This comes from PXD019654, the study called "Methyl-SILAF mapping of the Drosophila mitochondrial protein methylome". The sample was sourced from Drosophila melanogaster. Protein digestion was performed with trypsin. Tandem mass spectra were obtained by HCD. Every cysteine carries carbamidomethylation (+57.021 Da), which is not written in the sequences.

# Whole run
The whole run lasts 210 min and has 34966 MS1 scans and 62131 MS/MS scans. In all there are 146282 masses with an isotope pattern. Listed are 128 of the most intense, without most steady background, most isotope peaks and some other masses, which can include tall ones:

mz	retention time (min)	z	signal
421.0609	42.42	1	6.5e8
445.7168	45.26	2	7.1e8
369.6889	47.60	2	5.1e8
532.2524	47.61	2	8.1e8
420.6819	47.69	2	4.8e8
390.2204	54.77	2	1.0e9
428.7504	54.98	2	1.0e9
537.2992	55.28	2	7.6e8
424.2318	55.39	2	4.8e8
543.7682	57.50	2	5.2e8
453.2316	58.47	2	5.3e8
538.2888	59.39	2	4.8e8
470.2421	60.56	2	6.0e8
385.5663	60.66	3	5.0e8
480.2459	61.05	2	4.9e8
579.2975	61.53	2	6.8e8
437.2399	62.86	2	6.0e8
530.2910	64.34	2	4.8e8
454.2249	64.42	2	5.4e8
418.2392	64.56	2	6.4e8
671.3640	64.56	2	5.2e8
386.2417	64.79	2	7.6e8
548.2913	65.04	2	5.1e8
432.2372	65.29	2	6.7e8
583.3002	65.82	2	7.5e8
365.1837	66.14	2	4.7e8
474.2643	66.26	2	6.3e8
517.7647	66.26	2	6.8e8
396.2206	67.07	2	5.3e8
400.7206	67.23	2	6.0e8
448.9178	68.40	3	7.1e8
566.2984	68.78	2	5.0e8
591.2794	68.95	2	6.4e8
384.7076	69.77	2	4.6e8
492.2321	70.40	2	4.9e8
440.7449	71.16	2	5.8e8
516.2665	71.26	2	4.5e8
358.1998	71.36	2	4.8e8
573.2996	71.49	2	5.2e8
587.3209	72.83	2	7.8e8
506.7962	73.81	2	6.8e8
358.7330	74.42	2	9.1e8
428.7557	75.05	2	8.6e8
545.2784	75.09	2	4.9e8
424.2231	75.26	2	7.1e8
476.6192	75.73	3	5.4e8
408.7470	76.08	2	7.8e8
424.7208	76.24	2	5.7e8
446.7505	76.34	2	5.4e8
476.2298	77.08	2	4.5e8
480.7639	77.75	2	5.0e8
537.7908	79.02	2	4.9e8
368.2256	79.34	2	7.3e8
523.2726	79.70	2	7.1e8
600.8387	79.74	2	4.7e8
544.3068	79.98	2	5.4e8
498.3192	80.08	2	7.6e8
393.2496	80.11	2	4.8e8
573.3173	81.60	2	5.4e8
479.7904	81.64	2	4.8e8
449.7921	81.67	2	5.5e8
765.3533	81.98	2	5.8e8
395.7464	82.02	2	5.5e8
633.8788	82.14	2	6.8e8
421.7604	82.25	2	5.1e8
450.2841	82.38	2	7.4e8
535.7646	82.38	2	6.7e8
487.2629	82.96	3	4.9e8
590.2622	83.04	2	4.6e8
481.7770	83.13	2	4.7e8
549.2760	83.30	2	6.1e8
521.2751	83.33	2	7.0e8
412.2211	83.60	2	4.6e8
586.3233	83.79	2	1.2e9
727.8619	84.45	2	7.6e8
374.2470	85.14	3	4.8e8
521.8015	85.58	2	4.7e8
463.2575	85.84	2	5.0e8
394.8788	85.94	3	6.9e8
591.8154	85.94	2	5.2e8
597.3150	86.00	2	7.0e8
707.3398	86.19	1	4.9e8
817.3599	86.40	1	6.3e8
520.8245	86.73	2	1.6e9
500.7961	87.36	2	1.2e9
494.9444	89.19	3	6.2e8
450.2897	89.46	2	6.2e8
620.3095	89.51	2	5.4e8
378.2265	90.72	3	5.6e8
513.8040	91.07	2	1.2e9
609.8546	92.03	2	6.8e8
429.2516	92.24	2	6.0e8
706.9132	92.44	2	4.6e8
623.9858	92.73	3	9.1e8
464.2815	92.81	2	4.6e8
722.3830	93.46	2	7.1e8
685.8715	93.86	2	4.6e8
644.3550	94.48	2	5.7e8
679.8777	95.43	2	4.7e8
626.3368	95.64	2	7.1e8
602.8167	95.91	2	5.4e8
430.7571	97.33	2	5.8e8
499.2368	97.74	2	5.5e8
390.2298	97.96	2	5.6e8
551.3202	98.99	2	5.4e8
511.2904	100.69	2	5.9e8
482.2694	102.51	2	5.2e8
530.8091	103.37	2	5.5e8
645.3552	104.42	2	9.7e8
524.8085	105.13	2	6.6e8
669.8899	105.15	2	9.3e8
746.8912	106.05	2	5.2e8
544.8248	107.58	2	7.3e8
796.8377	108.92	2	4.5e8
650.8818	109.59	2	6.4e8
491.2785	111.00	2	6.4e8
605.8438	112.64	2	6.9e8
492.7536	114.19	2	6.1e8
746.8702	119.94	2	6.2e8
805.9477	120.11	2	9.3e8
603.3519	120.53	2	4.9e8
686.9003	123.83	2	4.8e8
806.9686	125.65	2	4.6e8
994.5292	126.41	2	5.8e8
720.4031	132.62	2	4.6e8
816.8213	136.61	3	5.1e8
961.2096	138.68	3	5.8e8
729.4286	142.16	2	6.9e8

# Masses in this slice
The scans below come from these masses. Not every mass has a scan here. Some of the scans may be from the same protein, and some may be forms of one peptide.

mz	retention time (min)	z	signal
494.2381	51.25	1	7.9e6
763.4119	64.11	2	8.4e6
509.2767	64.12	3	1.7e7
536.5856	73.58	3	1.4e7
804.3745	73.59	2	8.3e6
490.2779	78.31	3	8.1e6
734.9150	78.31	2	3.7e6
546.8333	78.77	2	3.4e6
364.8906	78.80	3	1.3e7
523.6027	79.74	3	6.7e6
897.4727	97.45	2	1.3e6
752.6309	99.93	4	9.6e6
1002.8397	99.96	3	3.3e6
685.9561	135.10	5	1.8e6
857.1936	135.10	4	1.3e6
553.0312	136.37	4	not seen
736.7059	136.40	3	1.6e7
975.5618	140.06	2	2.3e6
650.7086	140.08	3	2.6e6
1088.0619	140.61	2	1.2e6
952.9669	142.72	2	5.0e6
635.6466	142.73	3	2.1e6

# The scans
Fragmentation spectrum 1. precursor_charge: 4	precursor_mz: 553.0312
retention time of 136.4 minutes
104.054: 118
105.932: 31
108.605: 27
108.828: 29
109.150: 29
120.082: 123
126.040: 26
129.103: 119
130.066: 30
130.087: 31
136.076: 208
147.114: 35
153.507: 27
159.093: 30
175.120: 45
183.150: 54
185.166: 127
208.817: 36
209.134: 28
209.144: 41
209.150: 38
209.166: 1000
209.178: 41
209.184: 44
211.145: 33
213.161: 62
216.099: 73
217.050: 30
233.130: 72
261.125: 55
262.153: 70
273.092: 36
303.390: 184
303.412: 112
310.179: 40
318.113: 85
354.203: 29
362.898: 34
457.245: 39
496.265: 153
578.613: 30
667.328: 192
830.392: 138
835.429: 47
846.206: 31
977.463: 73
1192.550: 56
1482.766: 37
Proposed sequence: VLDAMLPYLTNFYGNPHSR via the M+1 peak (highly likely)
What each peak is: 175.120 y1, 262.153 y2, 496.265 y4, 667.328 y6, 830.392 y7, 977.463 y8, 1192.550 y10, 213.161 b2, 310.179 b3-H2O, 185.166 a2, 318.113 internal-DAM, 104.054 immonium M, 120.082 immonium F, 136.076 immonium Y

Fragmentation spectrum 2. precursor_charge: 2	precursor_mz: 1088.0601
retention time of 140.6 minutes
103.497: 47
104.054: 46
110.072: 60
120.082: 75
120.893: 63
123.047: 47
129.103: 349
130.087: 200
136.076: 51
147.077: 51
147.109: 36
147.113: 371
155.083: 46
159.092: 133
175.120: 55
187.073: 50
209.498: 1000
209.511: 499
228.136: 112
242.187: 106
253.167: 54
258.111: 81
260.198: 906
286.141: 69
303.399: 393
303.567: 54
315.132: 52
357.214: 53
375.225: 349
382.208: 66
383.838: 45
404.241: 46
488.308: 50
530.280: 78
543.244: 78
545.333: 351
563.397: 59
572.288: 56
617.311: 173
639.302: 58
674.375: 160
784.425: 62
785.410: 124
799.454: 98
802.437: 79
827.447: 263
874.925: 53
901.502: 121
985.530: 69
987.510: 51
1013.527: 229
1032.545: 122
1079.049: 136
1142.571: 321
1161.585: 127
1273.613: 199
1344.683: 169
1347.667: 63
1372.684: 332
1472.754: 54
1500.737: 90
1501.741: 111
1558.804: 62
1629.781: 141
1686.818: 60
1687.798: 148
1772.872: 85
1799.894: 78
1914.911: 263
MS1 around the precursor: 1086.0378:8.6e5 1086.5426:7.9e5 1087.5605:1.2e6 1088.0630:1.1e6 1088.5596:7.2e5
Proposed sequence: LREMSPLWEMVQEGIDLK via the M+1 peak (almost certain)
What each peak is: 147.113 y1, 260.198 y2, 375.225 y3, 488.308 y4, 545.333 y5, 674.375 y6, 802.437 y7, 901.502 y8, 1032.545 y9, 1161.585 y10, 1347.667 y11, 530.280 b4, 617.311 b5, 827.447 b7, 1013.527 b8, 1142.571 b9, 1273.613 b10, 1372.684 b11, 1500.737 b12, 1629.781 b13, 1686.818 b14, 1799.894 b15, 1914.911 b16, 129.103 y1-H2O, 130.087 y1-NH3, 242.187 y2-H2O, 357.214 y3-H2O, 784.425 y7-H2O, 785.410 y7-NH3, 572.288 y10-H2O^2, 253.167 b2-NH3, 382.208 b3-NH3, 799.454 a7, 985.530 a8, 1344.683 a11, 1472.754 a12, 1079.049 parent-NH3^2, 187.073 internal-EG, 228.136 internal-VQ, 258.111 internal-QE, 286.141 internal-GID, 315.132 internal-QEG, 104.054 immonium M, 159.092 immonium W, 1501.741 b12 isotope

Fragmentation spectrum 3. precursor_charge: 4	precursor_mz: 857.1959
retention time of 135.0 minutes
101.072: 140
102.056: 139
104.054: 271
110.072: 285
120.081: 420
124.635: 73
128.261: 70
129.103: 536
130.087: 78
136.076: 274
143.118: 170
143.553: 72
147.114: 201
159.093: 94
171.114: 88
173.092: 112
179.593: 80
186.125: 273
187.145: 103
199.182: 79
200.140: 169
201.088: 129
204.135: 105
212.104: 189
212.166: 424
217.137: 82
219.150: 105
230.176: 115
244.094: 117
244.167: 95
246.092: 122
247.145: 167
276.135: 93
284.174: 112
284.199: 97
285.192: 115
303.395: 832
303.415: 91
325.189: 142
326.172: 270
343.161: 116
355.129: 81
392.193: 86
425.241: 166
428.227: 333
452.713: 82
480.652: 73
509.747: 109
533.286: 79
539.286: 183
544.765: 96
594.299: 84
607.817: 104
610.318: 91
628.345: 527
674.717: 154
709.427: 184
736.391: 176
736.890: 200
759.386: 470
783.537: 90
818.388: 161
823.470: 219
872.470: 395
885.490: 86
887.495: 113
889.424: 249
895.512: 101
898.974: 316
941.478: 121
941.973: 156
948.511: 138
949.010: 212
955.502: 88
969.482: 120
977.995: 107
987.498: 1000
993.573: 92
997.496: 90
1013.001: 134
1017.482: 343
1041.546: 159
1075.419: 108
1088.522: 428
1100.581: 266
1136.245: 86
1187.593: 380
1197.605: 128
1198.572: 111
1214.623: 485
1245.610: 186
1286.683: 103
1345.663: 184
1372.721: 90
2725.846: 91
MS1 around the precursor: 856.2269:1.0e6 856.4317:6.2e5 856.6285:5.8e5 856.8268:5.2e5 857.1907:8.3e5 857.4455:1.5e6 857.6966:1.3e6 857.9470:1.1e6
Proposed sequence: VFFHTDAAQAVGKVPLDVNAMNIDLMSISGHK (almost certain)
What each peak is: 147.114 y1, 284.174 y2, 428.227 y4, 628.345 y6, 759.386 y7, 872.470 y8, 987.498 y9, 1100.581 y10, 1214.623 y11, 607.817 y11^2, 1345.663 y12, 977.995 y18^2, 247.145 b2, 818.388 b7, 889.424 b8, 1017.482 b9, 1088.522 b10, 544.765 b10^2, 1187.593 b11, 594.299 b11^2, 736.391 b14^2, 898.974 b17^2, 948.511 b18^2, 129.103 y1-H2O, 130.087 y1-NH3, 969.482 y9-H2O, 1197.605 y11-NH3, 219.150 a2, 143.118 internal-AV-CO, 171.114 internal-AV, 186.125 internal-GK, 246.092 internal-MN, 285.192 internal-VGK, 326.172 internal-PLD, 343.161 internal-NID, 425.241 internal-VPLD, 539.286 internal-PLDVN, 101.072 immonium Q, 104.054 immonium M, 110.072 immonium H, 120.081 immonium F, 736.890 b14^2 isotope, 949.010 b18^2 isotope

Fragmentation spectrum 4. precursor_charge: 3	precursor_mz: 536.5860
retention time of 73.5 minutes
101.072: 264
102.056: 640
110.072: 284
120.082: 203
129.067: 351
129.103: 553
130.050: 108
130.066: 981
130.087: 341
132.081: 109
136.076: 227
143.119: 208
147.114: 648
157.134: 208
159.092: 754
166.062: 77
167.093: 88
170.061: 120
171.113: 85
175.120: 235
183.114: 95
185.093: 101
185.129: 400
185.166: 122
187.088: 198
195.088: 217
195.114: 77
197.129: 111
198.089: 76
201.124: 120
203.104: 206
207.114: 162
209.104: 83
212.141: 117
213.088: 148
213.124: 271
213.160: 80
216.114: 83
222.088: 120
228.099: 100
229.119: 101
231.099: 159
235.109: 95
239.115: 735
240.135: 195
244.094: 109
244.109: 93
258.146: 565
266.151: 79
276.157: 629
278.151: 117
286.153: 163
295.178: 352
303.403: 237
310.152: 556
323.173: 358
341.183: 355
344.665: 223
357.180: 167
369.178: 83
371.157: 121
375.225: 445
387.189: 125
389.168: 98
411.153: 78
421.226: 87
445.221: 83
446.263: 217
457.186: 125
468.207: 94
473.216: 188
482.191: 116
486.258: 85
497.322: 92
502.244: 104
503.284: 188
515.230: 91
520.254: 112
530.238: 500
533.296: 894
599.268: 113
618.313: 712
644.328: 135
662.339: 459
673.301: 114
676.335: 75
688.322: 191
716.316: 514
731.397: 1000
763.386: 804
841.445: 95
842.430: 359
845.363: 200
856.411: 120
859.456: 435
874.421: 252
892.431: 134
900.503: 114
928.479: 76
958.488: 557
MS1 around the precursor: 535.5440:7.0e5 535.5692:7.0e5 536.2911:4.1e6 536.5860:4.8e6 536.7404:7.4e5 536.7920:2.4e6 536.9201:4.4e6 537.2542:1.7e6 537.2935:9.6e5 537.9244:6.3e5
Proposed sequence: THAYGWETESAVEK (almost certain)
What each peak is: 147.114 y1, 276.157 y2, 375.225 y3, 446.263 y4, 533.296 y5, 662.339 y6, 763.386 y7, 892.431 y8, 239.115 b2, 310.152 b3, 473.216 b4, 530.238 b5, 716.316 b6, 845.363 b7, 129.103 y1-H2O, 130.087 y1-NH3, 258.146 y2-H2O, 644.328 y6-H2O, 874.421 y8-H2O, 445.221 a4, 502.244 a5, 688.322 a6, 143.119 internal-AV-CO, 171.113 internal-AV, 201.124 internal-VE-CO, 203.104 internal-ET-CO, 207.114 internal-AY-CO, 209.104 internal-HA, 213.088 internal-ET-H2O, 216.114 internal-GW-CO, 229.119 internal-VE, 231.099 internal-ET, 235.109 internal-AY, 244.109 internal-GW, 387.189 internal-ESAV, 389.168 internal-TESA, 102.056 immonium E, 110.072 immonium H, 136.076 immonium Y, 159.092 immonium W

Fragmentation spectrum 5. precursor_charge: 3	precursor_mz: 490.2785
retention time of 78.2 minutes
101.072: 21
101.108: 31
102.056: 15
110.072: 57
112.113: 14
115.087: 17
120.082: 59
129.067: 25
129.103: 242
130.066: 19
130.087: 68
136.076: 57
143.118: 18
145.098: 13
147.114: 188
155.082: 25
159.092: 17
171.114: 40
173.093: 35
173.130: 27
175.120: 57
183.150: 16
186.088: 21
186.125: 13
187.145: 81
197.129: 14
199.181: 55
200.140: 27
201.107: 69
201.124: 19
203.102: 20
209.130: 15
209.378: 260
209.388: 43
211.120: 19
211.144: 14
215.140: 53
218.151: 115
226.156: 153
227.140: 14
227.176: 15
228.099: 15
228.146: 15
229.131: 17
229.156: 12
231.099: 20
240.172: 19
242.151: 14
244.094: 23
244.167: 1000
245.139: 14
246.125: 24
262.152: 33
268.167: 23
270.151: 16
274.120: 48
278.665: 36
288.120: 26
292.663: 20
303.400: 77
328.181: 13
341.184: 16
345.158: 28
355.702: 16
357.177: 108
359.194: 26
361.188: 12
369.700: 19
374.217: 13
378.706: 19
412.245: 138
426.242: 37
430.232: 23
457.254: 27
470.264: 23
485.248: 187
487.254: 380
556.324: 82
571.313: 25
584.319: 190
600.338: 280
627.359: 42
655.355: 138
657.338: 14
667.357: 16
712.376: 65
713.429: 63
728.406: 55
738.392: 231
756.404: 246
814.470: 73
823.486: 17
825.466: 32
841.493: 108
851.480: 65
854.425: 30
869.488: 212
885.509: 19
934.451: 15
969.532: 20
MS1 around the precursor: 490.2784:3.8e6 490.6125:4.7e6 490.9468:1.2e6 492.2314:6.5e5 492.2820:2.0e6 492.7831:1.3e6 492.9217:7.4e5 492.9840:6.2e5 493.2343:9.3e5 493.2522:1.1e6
Proposed sequence: AREQVATLIGADPK (almost certain)
What each peak is: 147.114 y1, 244.167 y2, 359.194 y3, 430.232 y4, 487.254 y5, 600.338 y6, 713.429 y7, 814.470 y8, 885.509 y9, 228.146 b2, 485.248 b4, 584.319 b5, 292.663 b5^2, 655.355 b6, 328.181 b6^2, 756.404 b7, 378.706 b7^2, 869.488 b8, 129.103 y1-H2O, 130.087 y1-NH3, 226.156 y2-H2O, 227.140 y2-NH3, 341.184 y3-H2O, 211.120 b2-NH3, 738.392 b7-H2O, 369.700 b7-H2O^2, 851.480 b8-H2O, 426.242 b8-H2O^2, 457.254 a4, 556.324 a5, 627.359 a6, 728.406 a7, 841.493 a8, 129.067 internal-GA, 143.118 internal-VA-CO, 145.098 internal-AT-CO, 155.082 internal-AT-H2O, 171.114 internal-VA, 173.093 internal-AT, 187.145 internal-TL-CO, 197.129 internal-TL-H2O, 199.181 internal-LI-CO, 215.140 internal-TL, 227.176 internal-LI, 242.151 internal-IGA, 244.094 internal-GAD, 357.177 internal-EQV, 101.072 immonium Q, 101.108 immonium K, 102.056 immonium E

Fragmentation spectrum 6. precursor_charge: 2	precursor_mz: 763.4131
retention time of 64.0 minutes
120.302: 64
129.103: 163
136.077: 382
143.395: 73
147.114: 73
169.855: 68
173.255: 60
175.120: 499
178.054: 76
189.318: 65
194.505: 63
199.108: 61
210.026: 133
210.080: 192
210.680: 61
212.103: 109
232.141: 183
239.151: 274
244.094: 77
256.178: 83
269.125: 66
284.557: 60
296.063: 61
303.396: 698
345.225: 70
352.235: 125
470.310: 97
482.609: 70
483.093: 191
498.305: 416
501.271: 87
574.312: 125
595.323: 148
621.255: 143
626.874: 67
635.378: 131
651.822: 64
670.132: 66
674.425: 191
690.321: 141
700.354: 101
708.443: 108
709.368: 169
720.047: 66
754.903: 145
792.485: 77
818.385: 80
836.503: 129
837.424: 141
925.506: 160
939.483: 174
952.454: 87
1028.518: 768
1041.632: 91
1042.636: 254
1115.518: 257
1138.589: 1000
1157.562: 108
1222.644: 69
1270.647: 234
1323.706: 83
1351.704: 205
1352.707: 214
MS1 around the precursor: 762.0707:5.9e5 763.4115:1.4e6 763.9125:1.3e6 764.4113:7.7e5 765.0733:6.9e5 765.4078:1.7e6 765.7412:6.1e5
Proposed sequence: VRLEPIQSGGGQER (almost certain)
What each peak is: 175.120 y1, 690.321 y7, 818.385 y8, 1028.518 y10, 1157.562 y11, 1270.647 y12, 256.178 b2, 498.305 b4, 708.443 b6, 836.503 b7, 1351.704 b13, 239.151 b2-NH3, 352.235 b3-NH3, 470.310 a4, 1323.706 a13, 754.903 parent-NH3^2, 1352.707 b13 isotope

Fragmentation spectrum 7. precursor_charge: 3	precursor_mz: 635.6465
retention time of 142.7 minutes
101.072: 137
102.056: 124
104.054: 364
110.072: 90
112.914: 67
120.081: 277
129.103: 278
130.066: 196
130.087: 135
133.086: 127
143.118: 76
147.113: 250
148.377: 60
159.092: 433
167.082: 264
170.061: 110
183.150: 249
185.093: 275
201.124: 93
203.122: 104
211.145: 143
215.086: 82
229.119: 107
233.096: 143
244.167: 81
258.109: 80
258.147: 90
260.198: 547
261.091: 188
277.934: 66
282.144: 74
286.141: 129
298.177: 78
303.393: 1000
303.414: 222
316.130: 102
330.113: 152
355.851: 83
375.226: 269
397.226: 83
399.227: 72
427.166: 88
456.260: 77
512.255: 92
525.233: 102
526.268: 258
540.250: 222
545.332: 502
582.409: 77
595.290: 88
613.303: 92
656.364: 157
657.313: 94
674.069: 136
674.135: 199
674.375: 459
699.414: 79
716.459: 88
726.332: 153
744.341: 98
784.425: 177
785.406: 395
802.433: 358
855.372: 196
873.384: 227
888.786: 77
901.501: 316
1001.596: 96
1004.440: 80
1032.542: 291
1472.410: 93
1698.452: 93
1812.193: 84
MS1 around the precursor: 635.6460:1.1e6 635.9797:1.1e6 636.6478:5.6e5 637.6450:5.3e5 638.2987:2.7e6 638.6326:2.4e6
Proposed sequence: EMSPLWEMVQEGIDLK (almost certain)
What each peak is: 147.113 y1, 260.198 y2, 375.226 y3, 545.332 y5, 674.375 y6, 802.433 y7, 901.501 y8, 1032.542 y9, 261.091 b2, 744.341 b6, 873.384 b7, 129.103 y1-H2O, 130.087 y1-NH3, 656.364 y6-H2O, 784.425 y7-H2O, 785.406 y7-NH3, 330.113 b3-H2O, 427.166 b4-H2O, 540.250 b5-H2O, 726.332 b6-H2O, 855.372 b7-H2O, 102.056 a1, 233.096 a2, 167.082 internal-SP-H2O, 183.150 internal-PL-CO, 185.093 internal-SP, 201.124 internal-ID-CO, 211.145 internal-PL, 229.119 internal-ID, 258.109 internal-QE, 286.141 internal-GID, 298.177 internal-SPL, 316.130 internal-WE, 397.226 internal-PLW, 399.227 internal-GIDL, 526.268 internal-PLWE, 657.313 internal-PLWEM, 101.072 immonium Q, 104.054 immonium M, 159.092 immonium W

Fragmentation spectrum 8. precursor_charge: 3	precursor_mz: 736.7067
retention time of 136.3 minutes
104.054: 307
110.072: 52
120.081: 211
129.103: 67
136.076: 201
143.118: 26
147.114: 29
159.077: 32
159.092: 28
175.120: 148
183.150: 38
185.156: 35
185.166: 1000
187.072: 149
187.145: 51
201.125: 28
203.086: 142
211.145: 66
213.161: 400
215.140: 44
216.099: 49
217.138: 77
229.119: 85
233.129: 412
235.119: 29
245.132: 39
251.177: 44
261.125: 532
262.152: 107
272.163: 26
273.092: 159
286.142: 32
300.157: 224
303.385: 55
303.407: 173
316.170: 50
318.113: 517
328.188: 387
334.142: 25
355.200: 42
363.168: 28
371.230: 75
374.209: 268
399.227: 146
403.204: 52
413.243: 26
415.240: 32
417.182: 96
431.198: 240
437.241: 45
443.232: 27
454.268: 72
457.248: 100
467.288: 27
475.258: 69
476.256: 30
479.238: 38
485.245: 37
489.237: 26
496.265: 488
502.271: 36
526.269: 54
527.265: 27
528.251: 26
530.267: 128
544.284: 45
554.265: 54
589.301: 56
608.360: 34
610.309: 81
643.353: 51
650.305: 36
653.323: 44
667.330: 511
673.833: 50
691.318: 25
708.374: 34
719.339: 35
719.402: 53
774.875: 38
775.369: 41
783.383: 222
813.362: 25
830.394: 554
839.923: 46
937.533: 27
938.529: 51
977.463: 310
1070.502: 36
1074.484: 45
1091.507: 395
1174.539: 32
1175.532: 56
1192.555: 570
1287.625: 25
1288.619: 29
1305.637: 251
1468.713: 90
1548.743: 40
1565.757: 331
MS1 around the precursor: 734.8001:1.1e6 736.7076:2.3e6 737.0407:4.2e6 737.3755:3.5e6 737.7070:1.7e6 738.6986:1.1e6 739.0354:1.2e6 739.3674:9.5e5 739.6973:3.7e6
Proposed sequence: VLDAMLPYLTNFYGNPHSR (almost certain)
What each peak is: 175.120 y1, 262.152 y2, 496.265 y4, 610.309 y5, 667.330 y6, 830.394 y7, 977.463 y8, 489.237 y8^2, 1091.507 y9, 1192.555 y10, 1305.637 y11, 653.323 y11^2, 1468.713 y12, 1565.757 y13, 783.383 y13^2, 839.923 y14^2, 213.161 b2, 328.188 b3, 399.227 b4, 530.267 b5, 643.353 b6, 479.238 y4-NH3, 650.305 y6-NH3, 813.362 y7-NH3, 1074.484 y9-NH3, 1174.539 y10-H2O, 1175.532 y10-NH3, 1287.625 y11-H2O, 1288.619 y11-NH3, 1548.743 y13-NH3, 774.875 y13-NH3^2, 185.166 a2, 371.230 a4, 502.271 a5, 159.077 internal-DA-CO, 183.150 internal-LP-CO, 187.072 internal-DA, 187.145 internal-LT-CO, 201.125 internal-LD-CO, 203.086 internal-AM, 211.145 internal-LP, 215.140 internal-LT, 216.099 internal-TN, 217.138 internal-ML-CO, 229.119 internal-LD, 233.129 internal-PY-CO, 235.119 internal-PH, 245.132 internal-ML, 261.125 internal-PY, 300.157 internal-LDA, 316.170 internal-AML, 318.113 internal-DAM, 363.168 internal-TNF, 374.209 internal-LPY, 431.198 internal-LDAM, 475.258 internal-PYLT, 476.256 internal-LTNF, 589.301 internal-PYLTN, 104.054 immonium M, 110.072 immonium H, 120.081 immonium F, 136.076 immonium Y, 775.369 y13-NH3^2 isotope

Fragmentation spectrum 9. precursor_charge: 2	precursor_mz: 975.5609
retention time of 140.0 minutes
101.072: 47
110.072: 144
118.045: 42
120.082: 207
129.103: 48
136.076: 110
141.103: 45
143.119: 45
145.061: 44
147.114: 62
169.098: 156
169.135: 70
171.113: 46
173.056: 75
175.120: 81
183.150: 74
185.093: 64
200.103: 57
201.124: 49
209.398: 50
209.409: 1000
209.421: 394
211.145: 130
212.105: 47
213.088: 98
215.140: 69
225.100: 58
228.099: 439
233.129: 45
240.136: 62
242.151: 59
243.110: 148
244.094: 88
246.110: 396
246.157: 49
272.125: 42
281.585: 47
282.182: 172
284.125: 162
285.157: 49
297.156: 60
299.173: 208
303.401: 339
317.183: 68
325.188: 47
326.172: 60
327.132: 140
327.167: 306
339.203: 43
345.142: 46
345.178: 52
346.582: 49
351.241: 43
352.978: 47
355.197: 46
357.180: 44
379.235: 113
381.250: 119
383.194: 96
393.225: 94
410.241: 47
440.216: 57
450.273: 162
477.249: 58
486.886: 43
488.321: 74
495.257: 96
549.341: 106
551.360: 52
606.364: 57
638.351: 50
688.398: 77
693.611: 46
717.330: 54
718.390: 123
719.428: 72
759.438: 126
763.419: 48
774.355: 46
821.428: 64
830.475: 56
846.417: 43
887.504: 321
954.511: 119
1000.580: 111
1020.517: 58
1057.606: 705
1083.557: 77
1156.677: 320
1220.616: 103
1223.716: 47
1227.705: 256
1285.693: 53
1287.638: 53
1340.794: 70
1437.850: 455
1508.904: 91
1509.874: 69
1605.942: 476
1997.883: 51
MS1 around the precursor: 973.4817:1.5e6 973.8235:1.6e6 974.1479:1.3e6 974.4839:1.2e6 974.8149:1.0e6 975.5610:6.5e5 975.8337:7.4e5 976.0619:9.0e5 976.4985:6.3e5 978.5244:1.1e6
Proposed sequence: SGTVPAPLAVGLGAAAELSLR (almost certain)
What each peak is: 175.120 y1, 488.321 y4, 688.398 y6, 759.438 y7, 830.475 y8, 887.504 y9, 1000.580 y10, 1057.606 y11, 1156.677 y12, 1227.705 y13, 1340.794 y14, 1437.850 y15, 719.428 y15^2, 1508.904 y16, 1605.942 y17, 145.061 b2, 246.110 b3, 345.178 b4, 228.099 b3-H2O, 327.167 b4-H2O, 495.257 b6-H2O, 317.183 a4, 200.103 internal-GAA, 242.151 internal-LGA, 272.125 internal-AAE, 282.182 internal-APL, 299.173 internal-GLGA, 355.197 internal-GTVP, 379.235 internal-PAPL, 381.250 internal-PLAV, 450.273 internal-PAPLA, 549.341 internal-PAPLAV, 551.360 internal-PLAVGL

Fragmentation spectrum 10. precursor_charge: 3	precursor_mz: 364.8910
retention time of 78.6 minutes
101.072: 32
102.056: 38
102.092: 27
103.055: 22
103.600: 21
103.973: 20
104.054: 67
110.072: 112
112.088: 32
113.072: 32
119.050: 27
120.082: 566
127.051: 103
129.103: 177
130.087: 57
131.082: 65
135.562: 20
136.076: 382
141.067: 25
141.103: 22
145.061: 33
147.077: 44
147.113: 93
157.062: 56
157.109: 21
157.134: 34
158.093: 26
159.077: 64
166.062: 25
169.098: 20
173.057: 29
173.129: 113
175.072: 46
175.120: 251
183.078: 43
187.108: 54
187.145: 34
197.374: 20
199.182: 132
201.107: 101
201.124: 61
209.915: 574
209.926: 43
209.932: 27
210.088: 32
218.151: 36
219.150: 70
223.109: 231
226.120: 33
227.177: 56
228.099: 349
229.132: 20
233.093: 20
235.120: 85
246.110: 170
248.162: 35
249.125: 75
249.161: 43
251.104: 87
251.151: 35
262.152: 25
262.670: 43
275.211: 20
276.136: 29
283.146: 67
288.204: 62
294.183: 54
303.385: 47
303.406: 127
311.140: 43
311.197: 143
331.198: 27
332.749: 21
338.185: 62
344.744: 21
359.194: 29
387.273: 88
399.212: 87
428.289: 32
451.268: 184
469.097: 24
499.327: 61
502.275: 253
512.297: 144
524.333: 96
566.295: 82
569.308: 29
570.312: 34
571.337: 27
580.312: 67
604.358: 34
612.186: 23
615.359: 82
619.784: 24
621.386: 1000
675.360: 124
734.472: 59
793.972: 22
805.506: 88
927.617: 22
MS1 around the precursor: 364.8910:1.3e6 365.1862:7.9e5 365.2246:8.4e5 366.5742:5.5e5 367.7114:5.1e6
Proposed sequence: ISSALPHVIR (almost certain)
What each peak is: 175.120 y1, 288.204 y2, 387.273 y3, 524.333 y4, 262.670 y4^2, 621.386 y5, 311.197 y5^2, 734.472 y6, 805.506 y7, 201.124 b2, 359.194 b4, 157.109 y1-H2O, 158.093 y1-NH3, 604.358 y5-NH3, 173.129 a2, 331.198 a4, 228.099 internal-SSA-H2O, 246.110 internal-SSA, 110.072 immonium H, 112.088 immonium R-NH3

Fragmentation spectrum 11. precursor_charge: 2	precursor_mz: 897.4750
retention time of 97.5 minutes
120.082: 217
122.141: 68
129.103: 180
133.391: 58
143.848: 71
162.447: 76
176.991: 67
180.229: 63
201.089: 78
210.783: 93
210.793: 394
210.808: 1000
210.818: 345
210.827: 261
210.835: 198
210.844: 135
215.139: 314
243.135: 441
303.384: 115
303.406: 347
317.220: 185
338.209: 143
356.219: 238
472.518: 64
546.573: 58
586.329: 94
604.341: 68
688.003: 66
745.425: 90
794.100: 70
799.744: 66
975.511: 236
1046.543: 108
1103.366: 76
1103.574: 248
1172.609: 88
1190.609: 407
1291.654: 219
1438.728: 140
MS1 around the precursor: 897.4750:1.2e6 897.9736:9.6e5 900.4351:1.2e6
Proposed sequence: EIIFTSGATESNNIAVK (almost certain)
What each peak is: 317.220 y3, 745.425 y7, 975.511 y9, 1046.543 y10, 1103.574 y11, 1190.609 y12, 1291.654 y13, 1438.728 y14, 243.135 b2, 356.219 b3, 604.341 b5, 129.103 y1-H2O, 1172.609 y12-H2O, 338.209 b3-H2O, 586.329 b5-H2O, 215.139 a2, 120.082 immonium F

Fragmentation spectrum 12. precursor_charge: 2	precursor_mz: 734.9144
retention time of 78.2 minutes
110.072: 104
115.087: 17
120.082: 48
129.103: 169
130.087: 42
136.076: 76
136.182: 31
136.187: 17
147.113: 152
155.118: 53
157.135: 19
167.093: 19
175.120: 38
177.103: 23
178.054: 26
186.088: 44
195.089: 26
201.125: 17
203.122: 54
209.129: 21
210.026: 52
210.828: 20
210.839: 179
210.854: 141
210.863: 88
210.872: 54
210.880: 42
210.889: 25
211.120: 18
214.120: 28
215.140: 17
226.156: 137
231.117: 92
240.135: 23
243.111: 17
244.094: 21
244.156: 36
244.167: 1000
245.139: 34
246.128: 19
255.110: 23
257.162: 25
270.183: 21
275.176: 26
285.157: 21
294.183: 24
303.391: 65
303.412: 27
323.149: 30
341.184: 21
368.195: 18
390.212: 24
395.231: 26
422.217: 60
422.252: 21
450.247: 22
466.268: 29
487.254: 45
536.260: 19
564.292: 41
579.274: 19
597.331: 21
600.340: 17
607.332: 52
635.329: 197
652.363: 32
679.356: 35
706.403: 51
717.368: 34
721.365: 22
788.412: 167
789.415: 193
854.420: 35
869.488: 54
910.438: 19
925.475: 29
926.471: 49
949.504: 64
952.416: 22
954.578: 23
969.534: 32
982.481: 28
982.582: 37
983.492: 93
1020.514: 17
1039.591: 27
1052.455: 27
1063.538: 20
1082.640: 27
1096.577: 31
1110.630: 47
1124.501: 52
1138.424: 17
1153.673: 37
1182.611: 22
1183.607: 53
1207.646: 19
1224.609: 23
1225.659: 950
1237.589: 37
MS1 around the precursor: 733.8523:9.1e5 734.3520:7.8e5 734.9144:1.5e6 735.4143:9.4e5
Same neutral mass as scan 5, at another charge and at about the same time. Recurring here: that scan's b8, y1, y2, y5 and y6.
Proposed sequence: AREQVATLIGADPK (highly likely)
What each peak is: 147.113 y1, 244.167 y2, 487.254 y5, 600.340 y6, 869.488 b8, 982.582 b9, 1039.591 b10, 1110.630 b11, 1225.659 b12, 129.103 y1-H2O, 130.087 y1-NH3, 226.156 y2-H2O, 341.184 y3-H2O, 211.120 b2-NH3, 1207.646 b12-H2O, 954.578 a9, 1082.640 a11, 244.094 internal-GAD

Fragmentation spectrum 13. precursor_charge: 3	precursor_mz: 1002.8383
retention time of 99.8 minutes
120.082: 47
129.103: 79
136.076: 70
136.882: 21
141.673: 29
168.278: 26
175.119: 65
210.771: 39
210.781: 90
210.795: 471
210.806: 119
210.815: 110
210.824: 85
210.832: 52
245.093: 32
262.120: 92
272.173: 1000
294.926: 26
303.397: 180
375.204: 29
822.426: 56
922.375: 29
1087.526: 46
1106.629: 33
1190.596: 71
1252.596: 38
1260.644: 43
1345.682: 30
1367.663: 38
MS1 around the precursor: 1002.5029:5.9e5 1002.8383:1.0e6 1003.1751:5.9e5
Proposed sequence: FNIKNEQTEGRPLYLDAQATTPMDPR via the M+1 peak (about even)
What each peak is: 175.119 y1, 272.173 y2, 1087.526 y10, 262.120 b2, 375.204 b3, 1367.663 b24^2, 245.093 b2-NH3, 120.082 immonium F, 136.076 immonium Y

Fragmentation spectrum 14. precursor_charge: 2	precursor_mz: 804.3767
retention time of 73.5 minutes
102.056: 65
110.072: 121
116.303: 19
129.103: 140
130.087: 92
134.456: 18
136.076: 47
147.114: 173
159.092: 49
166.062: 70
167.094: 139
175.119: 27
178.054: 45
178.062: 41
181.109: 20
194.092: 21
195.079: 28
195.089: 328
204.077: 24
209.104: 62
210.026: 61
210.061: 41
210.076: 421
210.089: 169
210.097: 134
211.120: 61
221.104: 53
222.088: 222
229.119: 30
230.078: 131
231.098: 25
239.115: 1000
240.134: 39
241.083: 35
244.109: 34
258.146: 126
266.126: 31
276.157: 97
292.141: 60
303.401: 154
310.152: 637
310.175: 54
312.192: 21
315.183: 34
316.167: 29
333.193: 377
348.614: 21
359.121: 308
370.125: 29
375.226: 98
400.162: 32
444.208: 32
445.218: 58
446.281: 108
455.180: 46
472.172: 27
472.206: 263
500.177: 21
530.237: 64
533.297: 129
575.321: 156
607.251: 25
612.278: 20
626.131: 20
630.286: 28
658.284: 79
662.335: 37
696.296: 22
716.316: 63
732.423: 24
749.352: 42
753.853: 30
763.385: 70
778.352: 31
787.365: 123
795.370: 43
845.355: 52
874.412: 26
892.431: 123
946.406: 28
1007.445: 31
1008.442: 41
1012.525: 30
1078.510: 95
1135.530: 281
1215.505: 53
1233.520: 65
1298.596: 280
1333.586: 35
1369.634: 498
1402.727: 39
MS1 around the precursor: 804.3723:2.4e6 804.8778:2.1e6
The same neutral mass as scan 4, in a different charge state and at about the same time. Shared peaks include scan 4's b7, y1, y2, y3, y5, y6, y7 and y8.
Proposed sequence: THAYGWETESAVEK (almost certain)
What each peak is: 147.114 y1, 276.157 y2, 375.226 y3, 533.297 y5, 662.335 y6, 763.385 y7, 892.431 y8, 1078.510 y9, 1135.530 y10, 1298.596 y11, 1369.634 y12, 753.853 y13^2, 239.115 b2, 310.152 b3, 530.237 b5, 716.316 b6, 845.355 b7, 946.406 b8, 1233.520 b11, 129.103 y1-H2O, 130.087 y1-NH3, 258.146 y2-H2O, 874.412 y8-H2O, 221.104 b2-H2O, 292.141 b3-H2O, 1215.505 b11-H2O, 211.120 a2, 795.370 parent-H2O^2, 181.109 internal-HA-CO, 209.104 internal-HA, 229.119 internal-VE, 231.098 internal-ET, 244.109 internal-GW, 102.056 immonium E, 110.072 immonium H, 136.076 immonium Y, 159.092 immonium W

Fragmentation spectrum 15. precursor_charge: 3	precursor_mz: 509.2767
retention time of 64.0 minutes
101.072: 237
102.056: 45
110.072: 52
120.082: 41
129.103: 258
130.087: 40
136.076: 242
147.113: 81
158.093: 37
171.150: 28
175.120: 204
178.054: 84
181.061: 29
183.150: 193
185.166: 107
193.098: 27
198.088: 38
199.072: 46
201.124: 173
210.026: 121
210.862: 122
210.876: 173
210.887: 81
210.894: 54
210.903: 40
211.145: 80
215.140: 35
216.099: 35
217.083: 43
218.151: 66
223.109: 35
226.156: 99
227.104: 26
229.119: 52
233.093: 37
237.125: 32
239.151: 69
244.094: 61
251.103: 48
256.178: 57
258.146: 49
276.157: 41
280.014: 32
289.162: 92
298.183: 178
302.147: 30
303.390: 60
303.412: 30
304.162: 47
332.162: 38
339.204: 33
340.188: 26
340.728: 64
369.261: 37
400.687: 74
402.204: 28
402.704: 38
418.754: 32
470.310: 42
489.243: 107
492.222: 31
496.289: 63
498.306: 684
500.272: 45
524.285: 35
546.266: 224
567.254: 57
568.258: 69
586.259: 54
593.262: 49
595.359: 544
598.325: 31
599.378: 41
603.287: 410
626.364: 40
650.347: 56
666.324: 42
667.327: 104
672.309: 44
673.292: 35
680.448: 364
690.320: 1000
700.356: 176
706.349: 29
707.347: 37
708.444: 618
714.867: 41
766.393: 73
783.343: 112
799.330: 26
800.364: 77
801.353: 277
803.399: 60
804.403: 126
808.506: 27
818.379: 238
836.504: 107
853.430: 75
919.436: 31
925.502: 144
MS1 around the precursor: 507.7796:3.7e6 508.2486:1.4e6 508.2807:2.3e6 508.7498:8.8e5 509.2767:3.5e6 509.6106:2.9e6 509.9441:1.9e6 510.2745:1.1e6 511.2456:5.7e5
Same neutral mass as scan 6, in a different charge state and at about the same time. Shared peaks include scan 6's b2, b4, b6, b7, y1, y7 and y8.
Proposed sequence: VRLEPIQSGGGQER (almost certain)
What each peak is: 175.120 y1, 304.162 y2, 489.243 y4, 546.266 y5, 603.287 y6, 302.147 y6^2, 690.320 y7, 818.379 y8, 256.178 b2, 369.261 b3, 498.306 b4, 595.359 b5, 298.183 b5^2, 708.444 b6, 836.504 b7, 418.754 b7^2, 158.093 y1-NH3, 586.259 y6-NH3, 672.309 y7-H2O, 673.292 y7-NH3, 800.364 y8-H2O, 801.353 y8-NH3, 400.687 y8-H2O^2, 239.151 b2-NH3, 470.310 a4, 680.448 a6, 808.506 a7, 183.150 internal-PI-CO, 198.088 internal-QS-H2O, 211.145 internal-PI, 216.099 internal-QS, 227.104 internal-EP, 339.204 internal-PIQ, 340.188 internal-LEP, 496.289 internal-RLEP, 101.072 immonium Q, 102.056 immonium E

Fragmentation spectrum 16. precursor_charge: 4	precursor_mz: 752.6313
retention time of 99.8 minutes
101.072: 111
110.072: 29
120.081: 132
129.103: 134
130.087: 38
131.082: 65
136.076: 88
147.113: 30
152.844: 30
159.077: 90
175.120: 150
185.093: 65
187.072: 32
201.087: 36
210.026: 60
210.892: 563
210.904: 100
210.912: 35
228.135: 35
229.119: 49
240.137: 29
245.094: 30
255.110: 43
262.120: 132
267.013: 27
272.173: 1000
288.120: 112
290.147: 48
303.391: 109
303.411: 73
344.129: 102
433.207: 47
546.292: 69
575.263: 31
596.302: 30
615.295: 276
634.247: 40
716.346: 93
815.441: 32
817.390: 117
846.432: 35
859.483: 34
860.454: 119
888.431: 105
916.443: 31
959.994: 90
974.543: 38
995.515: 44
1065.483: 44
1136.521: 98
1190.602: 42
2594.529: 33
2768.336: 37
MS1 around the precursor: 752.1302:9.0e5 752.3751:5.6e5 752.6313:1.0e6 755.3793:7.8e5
Proposed sequence: FNIKNEQTEGRPLYLDAQATTPMDPR via the M+2 peak (highly likely)
What each peak is: 175.120 y1, 272.173 y2, 615.295 y5, 716.346 y6, 817.390 y7, 888.431 y8, 262.120 b2, 959.994 b16^2, 995.515 b17^2, 245.094 b2-NH3, 159.077 internal-EG-CO, 187.072 internal-EG, 228.135 internal-NI, 229.119 internal-LD, 288.120 internal-TEG, 344.129 internal-PMD, 101.072 immonium Q, 120.081 immonium F, 136.076 immonium Y

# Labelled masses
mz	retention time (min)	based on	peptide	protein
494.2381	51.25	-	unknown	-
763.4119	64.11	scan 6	VRLEPIQSGGGQER	Nfs1
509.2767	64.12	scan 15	VRLEPIQSGGGQER	Nfs1
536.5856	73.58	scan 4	THAYGWETESAVEK	Nfs1
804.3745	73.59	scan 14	THAYGWETESAVEK	Nfs1
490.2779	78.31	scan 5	AREQVATLIGADPK	Nfs1
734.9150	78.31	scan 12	AREQVATLIGADPK	Nfs1
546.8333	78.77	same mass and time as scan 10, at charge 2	ISSALPHVIR	Nfs1
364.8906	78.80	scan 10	ISSALPHVIR	Nfs1
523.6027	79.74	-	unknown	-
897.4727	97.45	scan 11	EIIFTSGATESNNIAVK	Nfs1
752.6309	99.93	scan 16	FNIKNEQTEGRPLYLDAQATTPMDPR via the M+2 peak	Nfs1
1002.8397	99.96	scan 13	FNIKNEQTEGRPLYLDAQATTPMDPR via the M+1 peak (uncertain)	Nfs1, if the peptide is right
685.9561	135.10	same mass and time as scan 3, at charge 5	VFFHTDAAQAVGKVPLDVNAMNIDLMSISGHK	Nfs1
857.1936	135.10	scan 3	VFFHTDAAQAVGKVPLDVNAMNIDLMSISGHK	Nfs1
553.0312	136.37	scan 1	VLDAMLPYLTNFYGNPHSR via the M+1 peak	Nfs1
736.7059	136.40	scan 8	VLDAMLPYLTNFYGNPHSR	Nfs1
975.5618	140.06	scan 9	SGTVPAPLAVGLGAAAELSLR	Nfs1
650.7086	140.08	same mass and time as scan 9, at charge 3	SGTVPAPLAVGLGAAAELSLR	Nfs1
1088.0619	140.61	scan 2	LREMSPLWEMVQEGIDLK via the M+1 peak	Nfs1
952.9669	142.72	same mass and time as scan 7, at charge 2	EMSPLWEMVQEGIDLK	Nfs1
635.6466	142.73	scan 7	EMSPLWEMVQEGIDLK	Nfs1

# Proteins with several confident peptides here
- Scans 1, 2, 3, 4, 5, 6, 7, 8, 9, 10, 11, 12, 14, 15 and 16: 11 peptides of Cysteine desulfurase, mitochondrial (Nfs1, Q9VKD3). These scans cover residues 52-141, 232-263, 281-294, 298-318, 338-347 and 438-455 of its 462 residues. Scan 13 may belong here too.